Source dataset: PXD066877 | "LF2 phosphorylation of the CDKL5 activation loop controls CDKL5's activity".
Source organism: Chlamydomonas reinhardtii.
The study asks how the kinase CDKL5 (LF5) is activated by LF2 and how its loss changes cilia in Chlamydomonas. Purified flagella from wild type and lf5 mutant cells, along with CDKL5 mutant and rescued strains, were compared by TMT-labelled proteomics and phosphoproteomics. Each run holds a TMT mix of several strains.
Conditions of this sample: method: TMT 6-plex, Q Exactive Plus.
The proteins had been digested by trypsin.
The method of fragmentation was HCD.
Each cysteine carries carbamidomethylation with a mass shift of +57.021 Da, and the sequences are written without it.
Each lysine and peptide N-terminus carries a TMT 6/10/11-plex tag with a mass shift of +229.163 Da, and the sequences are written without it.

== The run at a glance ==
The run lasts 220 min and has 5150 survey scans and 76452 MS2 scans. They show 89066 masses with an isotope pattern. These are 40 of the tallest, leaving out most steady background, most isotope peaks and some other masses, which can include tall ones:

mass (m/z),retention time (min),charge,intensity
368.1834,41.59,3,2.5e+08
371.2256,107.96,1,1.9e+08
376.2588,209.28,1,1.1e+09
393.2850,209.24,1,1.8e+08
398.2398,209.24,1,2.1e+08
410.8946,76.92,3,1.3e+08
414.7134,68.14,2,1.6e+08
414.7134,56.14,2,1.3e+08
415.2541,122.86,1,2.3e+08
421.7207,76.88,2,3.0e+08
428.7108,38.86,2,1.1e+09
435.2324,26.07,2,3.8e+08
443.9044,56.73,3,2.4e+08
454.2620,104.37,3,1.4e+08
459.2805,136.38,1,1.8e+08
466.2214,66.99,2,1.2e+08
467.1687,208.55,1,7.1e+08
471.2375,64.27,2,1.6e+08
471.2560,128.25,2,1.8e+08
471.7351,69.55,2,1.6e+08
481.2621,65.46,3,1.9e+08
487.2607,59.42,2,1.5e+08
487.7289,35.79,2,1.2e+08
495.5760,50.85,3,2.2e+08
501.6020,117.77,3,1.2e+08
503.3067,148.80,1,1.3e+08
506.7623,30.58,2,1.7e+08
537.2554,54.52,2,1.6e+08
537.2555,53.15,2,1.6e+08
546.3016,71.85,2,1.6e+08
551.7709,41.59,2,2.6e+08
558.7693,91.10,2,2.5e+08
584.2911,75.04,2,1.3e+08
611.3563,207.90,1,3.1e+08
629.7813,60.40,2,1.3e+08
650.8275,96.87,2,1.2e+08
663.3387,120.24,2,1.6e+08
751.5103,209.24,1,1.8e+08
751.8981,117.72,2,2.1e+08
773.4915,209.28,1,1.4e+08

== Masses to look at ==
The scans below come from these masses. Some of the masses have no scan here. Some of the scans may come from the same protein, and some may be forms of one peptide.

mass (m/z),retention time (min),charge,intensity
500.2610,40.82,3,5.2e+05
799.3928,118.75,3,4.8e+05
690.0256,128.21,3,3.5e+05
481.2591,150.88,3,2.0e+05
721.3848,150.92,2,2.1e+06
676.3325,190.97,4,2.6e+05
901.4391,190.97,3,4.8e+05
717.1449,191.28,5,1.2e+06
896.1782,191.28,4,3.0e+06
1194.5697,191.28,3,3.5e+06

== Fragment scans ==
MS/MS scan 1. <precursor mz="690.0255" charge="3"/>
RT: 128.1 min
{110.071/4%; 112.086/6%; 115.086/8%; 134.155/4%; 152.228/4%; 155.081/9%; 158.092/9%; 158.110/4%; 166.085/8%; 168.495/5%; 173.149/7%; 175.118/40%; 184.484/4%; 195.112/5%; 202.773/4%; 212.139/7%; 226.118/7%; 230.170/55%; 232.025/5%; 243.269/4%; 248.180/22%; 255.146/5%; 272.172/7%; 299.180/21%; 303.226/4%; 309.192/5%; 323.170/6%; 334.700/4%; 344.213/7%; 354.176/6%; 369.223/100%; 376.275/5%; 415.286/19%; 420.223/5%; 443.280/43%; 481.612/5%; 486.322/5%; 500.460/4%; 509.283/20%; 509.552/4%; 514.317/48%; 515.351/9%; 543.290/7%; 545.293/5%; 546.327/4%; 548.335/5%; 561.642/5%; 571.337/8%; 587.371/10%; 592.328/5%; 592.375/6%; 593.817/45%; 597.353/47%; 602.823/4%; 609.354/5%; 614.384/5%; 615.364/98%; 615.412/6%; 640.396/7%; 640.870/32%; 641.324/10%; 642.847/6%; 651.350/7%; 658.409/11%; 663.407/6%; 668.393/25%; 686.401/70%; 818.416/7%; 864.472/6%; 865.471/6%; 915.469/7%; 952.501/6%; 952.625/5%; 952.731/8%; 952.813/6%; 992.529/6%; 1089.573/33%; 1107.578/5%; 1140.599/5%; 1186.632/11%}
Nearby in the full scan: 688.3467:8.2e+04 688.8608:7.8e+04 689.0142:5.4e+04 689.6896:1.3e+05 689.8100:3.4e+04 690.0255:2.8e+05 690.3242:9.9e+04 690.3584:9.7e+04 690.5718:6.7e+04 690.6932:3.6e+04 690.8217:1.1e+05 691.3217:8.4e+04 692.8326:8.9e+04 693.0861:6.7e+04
Interpreted peaks:
- 175.118: y1
- 272.172: y2
- 369.223: y3
- 344.213: b2
- 443.280: b3
- 514.317: b4
- 615.364: b5
- 686.401: b6
- 158.092: y1-NH3
- 255.146: y2-NH3
- 509.283: y5-H3PO4
- 864.472: y8-H3PO4
- 992.529: y9-H3PO4
- 1089.573: y10-H3PO4
- 545.293: y10-H3PO4^2
- 1186.632: y11-H3PO4
- 593.817: y11-H3PO4^2
- 597.353: b5-H2O
- 668.393: b6-H2O
- 415.286: a3
- 486.322: a4
- 587.371: a5
- 658.409: a6
- 195.112: internal-PP
- 226.118: internal-PQ
- 323.170: internal-PPQ
- 354.176: internal-PQQ
- 420.223: internal-PPPQ
- 112.086: imm R-NH3
- 230.170: intact tag
- 865.471: y8-H3PO4 iso1
Best match: GGVATAPPPQQQVGT(ph)PPR at M+1 (99%)
From: non-specific serine/threonine protein kinase (FA2, Q8S3U7)

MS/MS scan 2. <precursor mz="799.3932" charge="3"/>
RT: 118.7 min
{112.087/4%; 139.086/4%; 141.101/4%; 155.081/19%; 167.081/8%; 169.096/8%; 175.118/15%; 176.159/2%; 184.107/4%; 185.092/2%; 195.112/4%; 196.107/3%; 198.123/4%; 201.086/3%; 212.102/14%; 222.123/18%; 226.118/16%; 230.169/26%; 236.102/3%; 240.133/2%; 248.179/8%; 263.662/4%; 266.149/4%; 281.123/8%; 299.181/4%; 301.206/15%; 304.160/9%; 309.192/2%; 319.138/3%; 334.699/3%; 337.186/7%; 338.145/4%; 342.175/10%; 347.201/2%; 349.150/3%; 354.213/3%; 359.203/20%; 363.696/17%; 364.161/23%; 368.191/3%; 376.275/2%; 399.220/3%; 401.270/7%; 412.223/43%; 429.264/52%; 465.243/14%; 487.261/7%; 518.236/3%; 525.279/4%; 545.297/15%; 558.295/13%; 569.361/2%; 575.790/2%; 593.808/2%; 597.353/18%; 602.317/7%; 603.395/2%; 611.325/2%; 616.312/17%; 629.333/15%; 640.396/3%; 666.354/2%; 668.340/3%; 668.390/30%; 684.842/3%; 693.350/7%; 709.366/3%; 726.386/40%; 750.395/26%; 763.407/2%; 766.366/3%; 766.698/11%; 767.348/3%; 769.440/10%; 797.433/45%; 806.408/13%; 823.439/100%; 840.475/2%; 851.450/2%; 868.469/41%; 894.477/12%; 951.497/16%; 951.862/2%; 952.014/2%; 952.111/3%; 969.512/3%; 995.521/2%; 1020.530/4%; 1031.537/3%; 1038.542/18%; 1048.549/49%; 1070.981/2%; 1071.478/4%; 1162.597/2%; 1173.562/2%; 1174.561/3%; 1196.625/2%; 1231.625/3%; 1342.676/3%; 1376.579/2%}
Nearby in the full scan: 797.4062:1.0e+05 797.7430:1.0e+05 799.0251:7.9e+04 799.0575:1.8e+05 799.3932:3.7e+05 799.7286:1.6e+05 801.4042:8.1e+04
Interpreted peaks:
- 175.118: y1
- 359.203: y3
- 487.261: y4
- 558.295: y5
- 629.333: y6
- 726.386: y7
- 363.696: y7^2
- 823.439: y8
- 412.223: y8^2
- 894.477: y9
- 951.497: y10
- 1048.549: y11
- 1162.597: y12
- 301.206: b1
- 429.264: b2
- 597.353: b4
- 668.390: b5
- 797.433: b6
- 868.469: b7
- 969.512: b8
- 342.175: y3-NH3
- 611.325: y6-H2O
- 709.366: y7-NH3
- 806.408: y8-NH3
- 851.450: b7-NH3
- 1038.542: b9-H3PO4
- 401.270: a2
- 569.361: a4
- 640.396: a5
- 769.440: a6
- 840.475: a7
- 141.101: internal-PA-CO
- 155.081: internal-PG
- 167.081: internal-PS-H2O
- 169.096: internal-PA
- 184.107: internal-PN-CO
- 185.092: internal-PS
- 195.112: internal-PP
- 198.123: internal-QP-CO
- 201.086: internal-AE
- 212.102: internal-PN
- 226.118: internal-QP
- 240.133: internal-PAA
- 266.149: internal-APP
- 337.186: internal-APPA
- 368.191: internal-QPAA
- 465.243: internal-PPAAQ
- 112.087: imm R-NH3
- 230.169: intact tag
Best match: AQPAAEATS(ph)PNPGAPPAAQPSR at M+1 (98%)
From: EF-hand domain-containing protein (CHLRE_16g650750v5, A0A2K3CSU1)

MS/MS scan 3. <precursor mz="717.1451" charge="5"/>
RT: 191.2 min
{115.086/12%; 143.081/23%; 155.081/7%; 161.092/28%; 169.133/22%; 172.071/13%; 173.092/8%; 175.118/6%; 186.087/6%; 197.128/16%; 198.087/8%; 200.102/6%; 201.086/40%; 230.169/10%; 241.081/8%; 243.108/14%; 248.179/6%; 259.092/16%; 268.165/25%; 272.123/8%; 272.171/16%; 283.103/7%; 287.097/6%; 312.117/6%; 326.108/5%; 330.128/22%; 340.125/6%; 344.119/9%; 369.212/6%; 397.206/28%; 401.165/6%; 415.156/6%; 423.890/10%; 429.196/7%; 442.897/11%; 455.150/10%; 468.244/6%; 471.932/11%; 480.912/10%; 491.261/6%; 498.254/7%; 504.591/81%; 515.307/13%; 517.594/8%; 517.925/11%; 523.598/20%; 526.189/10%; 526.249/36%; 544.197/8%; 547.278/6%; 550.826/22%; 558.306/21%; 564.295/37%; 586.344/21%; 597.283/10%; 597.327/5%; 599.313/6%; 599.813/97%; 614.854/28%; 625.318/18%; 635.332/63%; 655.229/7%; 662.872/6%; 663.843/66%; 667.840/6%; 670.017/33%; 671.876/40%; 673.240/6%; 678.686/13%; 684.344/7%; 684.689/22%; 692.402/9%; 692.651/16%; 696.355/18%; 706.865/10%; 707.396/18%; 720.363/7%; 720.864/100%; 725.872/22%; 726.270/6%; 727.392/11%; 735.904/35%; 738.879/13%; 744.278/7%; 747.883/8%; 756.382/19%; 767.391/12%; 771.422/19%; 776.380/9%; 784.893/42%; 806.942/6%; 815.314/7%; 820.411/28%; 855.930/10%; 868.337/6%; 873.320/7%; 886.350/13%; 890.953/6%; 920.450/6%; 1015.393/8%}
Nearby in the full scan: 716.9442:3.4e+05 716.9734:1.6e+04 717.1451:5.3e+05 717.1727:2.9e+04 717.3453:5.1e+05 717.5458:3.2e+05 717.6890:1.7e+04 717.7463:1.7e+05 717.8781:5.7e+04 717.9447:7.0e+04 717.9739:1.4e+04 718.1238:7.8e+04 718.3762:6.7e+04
Interpreted peaks:
- 161.092: y2
- 564.295: b7^2
- 599.813: b8^2
- 635.332: b9^2
- 663.843: b10^2
- 720.864: b11^2
- 756.382: b12^2
- 784.893: b13^2
- 820.411: b14^2
- 855.930: b15^2
- 920.450: b16^2
- 143.081: y2-H2O
- 491.261: b5-H2O^2
- 515.307: b7-H3PO4^2
- 550.826: b8-H3PO4^2
- 586.344: b9-H3PO4^2
- 614.854: b10-H3PO4^2
- 671.876: b11-H3PO4^2
- 707.396: b12-H3PO4^2
- 735.904: b13-H3PO4^2
- 776.380: b13-NH3^2
- 771.422: b14-H3PO4^2
- 806.942: b15-H3PO4^2
- 169.133: internal-PV-CO
- 172.071: internal-GN
- 173.092: internal-AE-CO
- 186.087: internal-NA
- 197.128: internal-PV
- 200.102: internal-GAA
- 201.086: internal-AE
- 241.081: internal-EE-H2O
- 243.108: internal-AGN
- 259.092: internal-EE
- 268.165: internal-APV
- 272.123: internal-AAE
- 287.097: internal-GGGD
- 312.117: internal-AEE-H2O
- 330.128: internal-AEE
- 397.206: internal-PVAE
- 401.165: internal-AEEA
- 429.196: internal-VAEE
- 526.249: internal-PVAEE
- 625.318: internal-PVAEEV
- 230.169: intact tag
Best match: KGSTS(ph)GAAAGNAGAAEGGGGDAEEAAAPVAEEVAAA at M+1 (35%) / KGS(ph)TSGAAAGNAGAAEGGGGDAEEAAAPVAEEVAAA at M+1 (30%) / KGST(ph)SGAAAGNAGAAEGGGGDAEEAAAPVAEEVAAA at M+1 (20%)
The doubt is over which residue is modified.
From: Uncharacterized protein (CHLRE_16g674600v5, A0A2K3CVH4)

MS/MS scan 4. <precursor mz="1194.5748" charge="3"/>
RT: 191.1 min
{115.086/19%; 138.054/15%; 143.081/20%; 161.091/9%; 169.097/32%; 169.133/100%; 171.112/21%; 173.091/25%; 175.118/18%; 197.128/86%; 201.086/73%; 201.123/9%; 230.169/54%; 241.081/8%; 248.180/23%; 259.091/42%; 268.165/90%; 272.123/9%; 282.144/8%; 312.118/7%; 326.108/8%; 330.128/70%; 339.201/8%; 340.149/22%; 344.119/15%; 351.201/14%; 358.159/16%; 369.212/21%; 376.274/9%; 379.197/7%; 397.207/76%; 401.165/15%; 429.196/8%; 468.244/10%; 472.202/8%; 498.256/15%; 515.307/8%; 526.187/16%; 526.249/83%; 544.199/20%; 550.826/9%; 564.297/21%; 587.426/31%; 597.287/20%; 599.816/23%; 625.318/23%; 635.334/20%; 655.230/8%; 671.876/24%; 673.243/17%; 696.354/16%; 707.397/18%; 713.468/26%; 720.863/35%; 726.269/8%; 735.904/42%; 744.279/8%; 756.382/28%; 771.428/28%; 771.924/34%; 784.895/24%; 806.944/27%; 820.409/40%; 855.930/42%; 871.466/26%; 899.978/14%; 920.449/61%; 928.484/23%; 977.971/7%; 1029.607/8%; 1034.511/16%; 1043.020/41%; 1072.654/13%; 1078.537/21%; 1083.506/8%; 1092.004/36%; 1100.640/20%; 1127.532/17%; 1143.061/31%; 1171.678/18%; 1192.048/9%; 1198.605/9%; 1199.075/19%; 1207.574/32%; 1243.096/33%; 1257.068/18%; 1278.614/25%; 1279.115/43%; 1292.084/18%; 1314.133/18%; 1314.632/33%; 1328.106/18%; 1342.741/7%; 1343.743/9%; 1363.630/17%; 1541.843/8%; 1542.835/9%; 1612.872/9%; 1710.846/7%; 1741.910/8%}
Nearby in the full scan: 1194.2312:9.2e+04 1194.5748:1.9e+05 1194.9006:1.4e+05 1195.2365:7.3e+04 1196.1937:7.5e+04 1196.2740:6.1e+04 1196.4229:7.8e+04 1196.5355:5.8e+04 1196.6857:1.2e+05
Interpreted peaks:
- 161.091: y2
- 587.426: b1
- 564.297: b7^2
- 1198.605: b8
- 599.816: b8^2
- 635.334: b9^2
- 720.863: b11^2
- 756.382: b12^2
- 784.895: b13^2
- 820.409: b14^2
- 1710.846: b15
- 855.930: b15^2
- 920.449: b16^2
- 1092.004: b21^2
- 1127.532: b22^2
- 1192.048: b23^2
- 1292.084: b25^2
- 143.081: y2-H2O
- 713.468: b3-H3PO4
- 1029.607: b7-H3PO4
- 515.307: b7-H3PO4^2
- 1100.640: b8-H3PO4
- 550.826: b8-H3PO4^2
- 1171.678: b9-H3PO4
- 1342.741: b11-H3PO4
- 671.876: b11-H3PO4^2
- 707.397: b12-H3PO4^2
- 735.904: b13-H3PO4^2
- 1541.843: b14-H3PO4
- 771.428: b14-H3PO4^2
- 1612.872: b15-H3PO4
- 806.944: b15-H3PO4^2
- 1741.910: b16-H3PO4
- 871.466: b16-H3PO4^2
- 899.978: b17-H3PO4^2
- 928.484: b18-H3PO4^2
- 1043.020: b21-H3PO4^2
- 1083.506: b21-NH3^2
- 1078.537: b22-H3PO4^2
- 1143.061: b23-H3PO4^2
- 1207.574: b24-H3PO4^2
- 1243.096: b25-H3PO4^2
- 1278.614: b26-H3PO4^2
- 1314.133: b27-H3PO4^2
- 169.097: internal-AP
- 169.133: internal-PV-CO
- 171.112: internal-VA
- 173.091: internal-AE-CO
- 197.128: internal-PV
- 201.086: internal-AE
- 241.081: internal-EE-H2O
- 259.091: internal-EE
- 268.165: internal-APV
- 272.123: internal-AAE
- 312.118: internal-AEE-H2O
- 330.128: internal-AEE
- 339.201: internal-AAPV
- 340.149: internal-EEV-H2O
- 358.159: internal-EEV
- 397.207: internal-PVAE
- 401.165: internal-AEEA
- 429.196: internal-VAEE
- 526.249: internal-PVAEE
- 625.318: internal-PVAEEV
- 230.169: intact tag
- 771.924: b14-H3PO4^2 iso1
- 1279.115: b26-H3PO4^2 iso1
- 1314.632: b27-H3PO4^2 iso1
- 1343.743: b11-H3PO4 iso1
- 1542.835: b14-H3PO4 iso1
Best match: KGS(ph)TSGAAAGNAGAAEGGGGDAEEAAAPVAEEVAAA at M+1 (50%) / KGSTS(ph)GAAAGNAGAAEGGGGDAEEAAAPVAEEVAAA at M+1 (25%) / KGST(ph)SGAAAGNAGAAEGGGGDAEEAAAPVAEEVAAA at M+1 (10%)
The doubt is over which residue is modified.
From: Uncharacterized protein (CHLRE_16g674600v5, A0A2K3CVH4)

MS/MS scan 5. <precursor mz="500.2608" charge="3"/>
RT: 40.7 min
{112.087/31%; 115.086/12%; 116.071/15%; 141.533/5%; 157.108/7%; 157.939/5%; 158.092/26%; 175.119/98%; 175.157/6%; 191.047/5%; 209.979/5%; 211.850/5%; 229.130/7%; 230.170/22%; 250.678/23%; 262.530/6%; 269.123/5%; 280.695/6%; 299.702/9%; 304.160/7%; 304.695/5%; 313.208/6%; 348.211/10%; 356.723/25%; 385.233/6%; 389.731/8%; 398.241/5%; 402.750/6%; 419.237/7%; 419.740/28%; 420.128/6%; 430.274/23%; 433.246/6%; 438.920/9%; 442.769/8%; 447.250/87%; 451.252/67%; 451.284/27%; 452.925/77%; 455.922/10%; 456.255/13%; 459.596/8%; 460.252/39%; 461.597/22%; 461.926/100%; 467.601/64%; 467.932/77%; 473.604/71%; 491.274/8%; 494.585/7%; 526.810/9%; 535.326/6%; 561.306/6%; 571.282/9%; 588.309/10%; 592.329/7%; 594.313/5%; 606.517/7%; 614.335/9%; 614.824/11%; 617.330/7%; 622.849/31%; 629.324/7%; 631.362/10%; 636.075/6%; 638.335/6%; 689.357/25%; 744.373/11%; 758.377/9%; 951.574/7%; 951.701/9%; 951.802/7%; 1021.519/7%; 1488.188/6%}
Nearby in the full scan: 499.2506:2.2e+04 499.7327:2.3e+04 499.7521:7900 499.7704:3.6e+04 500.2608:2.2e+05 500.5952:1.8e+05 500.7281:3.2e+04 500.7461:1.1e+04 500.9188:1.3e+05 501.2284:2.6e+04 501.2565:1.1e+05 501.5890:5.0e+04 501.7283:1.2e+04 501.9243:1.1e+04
Interpreted peaks: none
Best match: no peptide assigned

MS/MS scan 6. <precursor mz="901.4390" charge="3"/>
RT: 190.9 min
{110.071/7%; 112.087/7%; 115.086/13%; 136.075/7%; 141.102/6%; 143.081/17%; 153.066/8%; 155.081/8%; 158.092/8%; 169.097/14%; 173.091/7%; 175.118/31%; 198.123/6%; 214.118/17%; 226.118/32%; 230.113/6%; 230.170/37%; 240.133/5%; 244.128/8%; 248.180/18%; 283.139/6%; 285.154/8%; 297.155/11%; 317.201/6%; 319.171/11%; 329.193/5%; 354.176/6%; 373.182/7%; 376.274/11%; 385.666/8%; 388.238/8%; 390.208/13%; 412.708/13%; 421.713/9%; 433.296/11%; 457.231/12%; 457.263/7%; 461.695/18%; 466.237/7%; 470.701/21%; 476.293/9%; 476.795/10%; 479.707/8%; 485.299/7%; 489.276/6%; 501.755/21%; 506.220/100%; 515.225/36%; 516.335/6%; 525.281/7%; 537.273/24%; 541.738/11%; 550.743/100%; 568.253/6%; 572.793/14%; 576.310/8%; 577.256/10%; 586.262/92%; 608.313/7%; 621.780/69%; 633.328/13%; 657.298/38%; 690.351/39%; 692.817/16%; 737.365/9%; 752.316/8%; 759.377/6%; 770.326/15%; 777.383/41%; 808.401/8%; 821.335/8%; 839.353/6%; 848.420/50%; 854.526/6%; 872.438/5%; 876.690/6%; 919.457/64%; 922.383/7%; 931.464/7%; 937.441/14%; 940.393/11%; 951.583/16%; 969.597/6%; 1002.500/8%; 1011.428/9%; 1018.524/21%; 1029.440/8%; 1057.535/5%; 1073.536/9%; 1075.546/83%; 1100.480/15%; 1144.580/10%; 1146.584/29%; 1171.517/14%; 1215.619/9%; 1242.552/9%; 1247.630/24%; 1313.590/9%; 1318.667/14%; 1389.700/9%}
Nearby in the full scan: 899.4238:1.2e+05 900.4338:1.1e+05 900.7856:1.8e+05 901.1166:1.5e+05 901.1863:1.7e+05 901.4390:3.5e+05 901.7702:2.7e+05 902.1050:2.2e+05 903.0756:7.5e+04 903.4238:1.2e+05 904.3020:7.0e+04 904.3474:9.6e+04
Interpreted peaks:
- 175.118: y1
- 319.171: y3
- 390.208: y4
- 489.276: y5
- 576.310: y6
- 633.328: y7
- 690.351: y8
- 777.383: y9
- 848.420: y10
- 919.457: y11
- 1018.524: y12
- 1075.546: y13
- 1146.584: y14
- 1247.630: y15
- 1318.667: y16
- 1389.700: y17
- 317.201: b1
- 388.238: b2
- 770.326: b5
- 1029.440: b8
- 1100.480: b9
- 1171.517: b10
- 1242.552: b11
- 1313.590: b12
- 158.092: y1-NH3
- 373.182: y4-NH3
- 1057.535: y13-H2O
- 457.263: b3-H3PO4
- 752.316: b5-H2O
- 759.377: b6-H3PO4
- 839.353: b6-H2O
- 940.393: b7-H2O
- 931.464: b8-H3PO4
- 1011.428: b8-H2O
- 1002.500: b9-H3PO4
- 1073.536: b10-H3PO4
- 1144.580: b11-H3PO4
- 1215.619: b12-H3PO4
- 214.118: internal-AAA
- 226.118: internal-TAA-H2O
- 230.113: internal-TAG
- 244.128: internal-TAA
- 285.154: internal-AAAA
- 112.087: imm R-NH3
- 230.170: intact tag
Best match: SAS(ph)NTSTAAAAAAATAGVAASGGSVAGSR (98%)
From: Uncharacterized protein (CHLRE_16g674600v5, A0A2K3CVH4)

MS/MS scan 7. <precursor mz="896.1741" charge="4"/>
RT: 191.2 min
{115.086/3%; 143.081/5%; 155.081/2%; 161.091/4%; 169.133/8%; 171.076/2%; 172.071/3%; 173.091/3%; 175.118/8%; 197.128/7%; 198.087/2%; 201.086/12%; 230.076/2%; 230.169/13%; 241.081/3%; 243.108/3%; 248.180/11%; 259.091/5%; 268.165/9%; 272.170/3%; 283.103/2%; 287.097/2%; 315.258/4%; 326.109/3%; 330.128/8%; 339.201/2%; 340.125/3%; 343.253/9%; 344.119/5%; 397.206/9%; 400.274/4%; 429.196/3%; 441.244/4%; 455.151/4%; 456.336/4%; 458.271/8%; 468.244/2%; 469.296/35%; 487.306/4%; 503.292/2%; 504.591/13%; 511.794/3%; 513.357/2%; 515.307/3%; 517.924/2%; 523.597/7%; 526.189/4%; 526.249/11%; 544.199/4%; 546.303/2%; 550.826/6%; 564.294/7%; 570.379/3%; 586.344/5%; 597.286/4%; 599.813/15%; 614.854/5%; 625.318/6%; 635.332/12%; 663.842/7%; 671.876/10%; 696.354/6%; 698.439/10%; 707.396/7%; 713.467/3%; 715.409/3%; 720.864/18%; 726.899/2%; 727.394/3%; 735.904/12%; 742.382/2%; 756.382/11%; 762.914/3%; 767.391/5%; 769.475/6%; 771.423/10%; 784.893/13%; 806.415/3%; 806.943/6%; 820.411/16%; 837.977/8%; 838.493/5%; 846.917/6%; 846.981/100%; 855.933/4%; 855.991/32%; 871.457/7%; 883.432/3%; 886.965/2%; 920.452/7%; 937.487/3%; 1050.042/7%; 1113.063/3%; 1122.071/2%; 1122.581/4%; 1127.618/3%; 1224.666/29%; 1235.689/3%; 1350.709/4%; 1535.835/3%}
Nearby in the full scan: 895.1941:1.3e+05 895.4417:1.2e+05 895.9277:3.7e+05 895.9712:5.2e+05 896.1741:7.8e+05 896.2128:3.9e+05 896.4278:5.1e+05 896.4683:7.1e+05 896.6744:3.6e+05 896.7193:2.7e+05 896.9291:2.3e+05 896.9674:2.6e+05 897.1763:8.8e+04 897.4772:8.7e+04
Interpreted peaks:
- 161.091: y2
- 564.294: b7^2
- 599.813: b8^2
- 635.332: b9^2
- 663.842: b10^2
- 720.864: b11^2
- 756.382: b12^2
- 784.893: b13^2
- 820.411: b14^2
- 855.933: b15^2
- 920.452: b16^2
- 143.081: y2-H2O
- 713.467: b3-H3PO4
- 515.307: b7-H3PO4^2
- 550.826: b8-H3PO4^2
- 586.344: b9-H3PO4^2
- 614.854: b10-H3PO4^2
- 671.876: b11-H3PO4^2
- 707.396: b12-H3PO4^2
- 735.904: b13-H3PO4^2
- 771.423: b14-H3PO4^2
- 806.943: b15-H3PO4^2
- 846.917: b15-H2O^2
- 871.457: b16-H3PO4^2
- 172.071: internal-GGG
- 230.076: internal-GGD
- 243.108: internal-AGN
- 268.165: internal-APV
- 287.097: internal-GGGD
- 330.128: internal-AEE
- 339.201: internal-AAPV
- 397.206: internal-PVAE
- 429.196: internal-VAEE
- 526.249: internal-PVAEE
- 625.318: internal-PVAEEV
- 230.169: intact tag
Best match: KGS(ph)TSGAAAGNAGAAEGGGGDAEEAAAPVAEEVAAA at M+1 (40%) / KGSTS(ph)GAAAGNAGAAEGGGGDAEEAAAPVAEEVAAA at M+1 (30%) / KGST(ph)SGAAAGNAGAAEGGGGDAEEAAAPVAEEVAAA at M+1 (15%)
The doubt is over which residue is modified.
From: Uncharacterized protein (CHLRE_16g674600v5, A0A2K3CVH4)

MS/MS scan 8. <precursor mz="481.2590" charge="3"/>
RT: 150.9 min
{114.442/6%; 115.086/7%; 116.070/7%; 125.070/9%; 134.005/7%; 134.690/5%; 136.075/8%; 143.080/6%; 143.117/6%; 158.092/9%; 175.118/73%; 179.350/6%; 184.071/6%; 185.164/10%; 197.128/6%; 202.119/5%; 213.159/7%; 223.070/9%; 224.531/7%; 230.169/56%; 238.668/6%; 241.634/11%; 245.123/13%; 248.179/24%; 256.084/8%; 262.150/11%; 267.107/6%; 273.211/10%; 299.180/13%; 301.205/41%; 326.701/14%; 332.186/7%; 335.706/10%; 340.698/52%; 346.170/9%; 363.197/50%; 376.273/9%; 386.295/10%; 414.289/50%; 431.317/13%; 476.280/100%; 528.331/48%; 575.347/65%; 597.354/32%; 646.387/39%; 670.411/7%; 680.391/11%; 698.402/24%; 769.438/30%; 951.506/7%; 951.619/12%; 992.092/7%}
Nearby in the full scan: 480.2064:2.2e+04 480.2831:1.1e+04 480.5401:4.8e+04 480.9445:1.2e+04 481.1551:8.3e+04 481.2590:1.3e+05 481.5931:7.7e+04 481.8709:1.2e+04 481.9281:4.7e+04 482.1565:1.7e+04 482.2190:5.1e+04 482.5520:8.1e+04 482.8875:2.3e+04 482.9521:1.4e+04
Interpreted peaks:
- 175.118: y1
- 262.150: y2
- 363.197: y3
- 476.280: y4
- 575.347: y5
- 646.387: y6
- 301.205: b1
- 414.289: b2
- 528.331: b3
- 158.092: y1-NH3
- 245.123: y2-NH3
- 346.170: y3-NH3
- 597.354: b4-H3PO4
- 698.402: b5-H3PO4
- 769.438: b6-H3PO4
- 273.211: a1
- 386.295: a2
- 185.164: internal-VL-CO
- 213.159: internal-VL
- 230.169: intact tag
Best match: AINS(ph)TAVLTSR (95%) / AINST(ph)AVLTSR (5%)
The doubt is over which residue is modified.
From: Uncharacterized protein (CHLRE_16g674600v5, A0A2K3CVH4)

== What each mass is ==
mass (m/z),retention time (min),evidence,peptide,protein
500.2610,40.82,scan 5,unlabelled,-
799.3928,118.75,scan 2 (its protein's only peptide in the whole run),AQPAAEATS(ph)PNPGAPPAAQPSR at M+1,EF-hand domain-containing protein (A0A2K3CSU1) (rests on one peptide)
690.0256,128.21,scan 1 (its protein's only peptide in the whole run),GGVATAPPPQQQVGT(ph)PPR at M+1,FA2 (rests on one peptide)
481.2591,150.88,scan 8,AINS(ph)TAVLTSR (site uncertain),Uncharacterized protein (A0A2K3CVH4)
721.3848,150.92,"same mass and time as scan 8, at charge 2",AINS(ph)TAVLTSR (site uncertain),Uncharacterized protein (A0A2K3CVH4)
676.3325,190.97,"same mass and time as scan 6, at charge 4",SAS(ph)NTSTAAAAAAATAGVAASGGSVAGSR,Uncharacterized protein (A0A2K3CVH4)
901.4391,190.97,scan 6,SAS(ph)NTSTAAAAAAATAGVAASGGSVAGSR,Uncharacterized protein (A0A2K3CVH4)
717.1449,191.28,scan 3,KGSTS(ph)GAAAGNAGAAEGGGGDAEEAAAPVAEEVAAA at M+1 (site uncertain),Uncharacterized protein (A0A2K3CVH4)
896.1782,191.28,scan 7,KGS(ph)TSGAAAGNAGAAEGGGGDAEEAAAPVAEEVAAA at M+1 (site uncertain),Uncharacterized protein (A0A2K3CVH4)
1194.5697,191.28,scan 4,KGS(ph)TSGAAAGNAGAAEGGGGDAEEAAAPVAEEVAAA at M+1 (site uncertain),Uncharacterized protein (A0A2K3CVH4)

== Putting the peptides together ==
- Scans 3, 4, 6, 7 and 8: 3 peptides of Uncharacterized protein (CHLRE_16g674600v5, A0A2K3CVH4). These scans cover residues 474-484 and 588-652 of its 652 residues.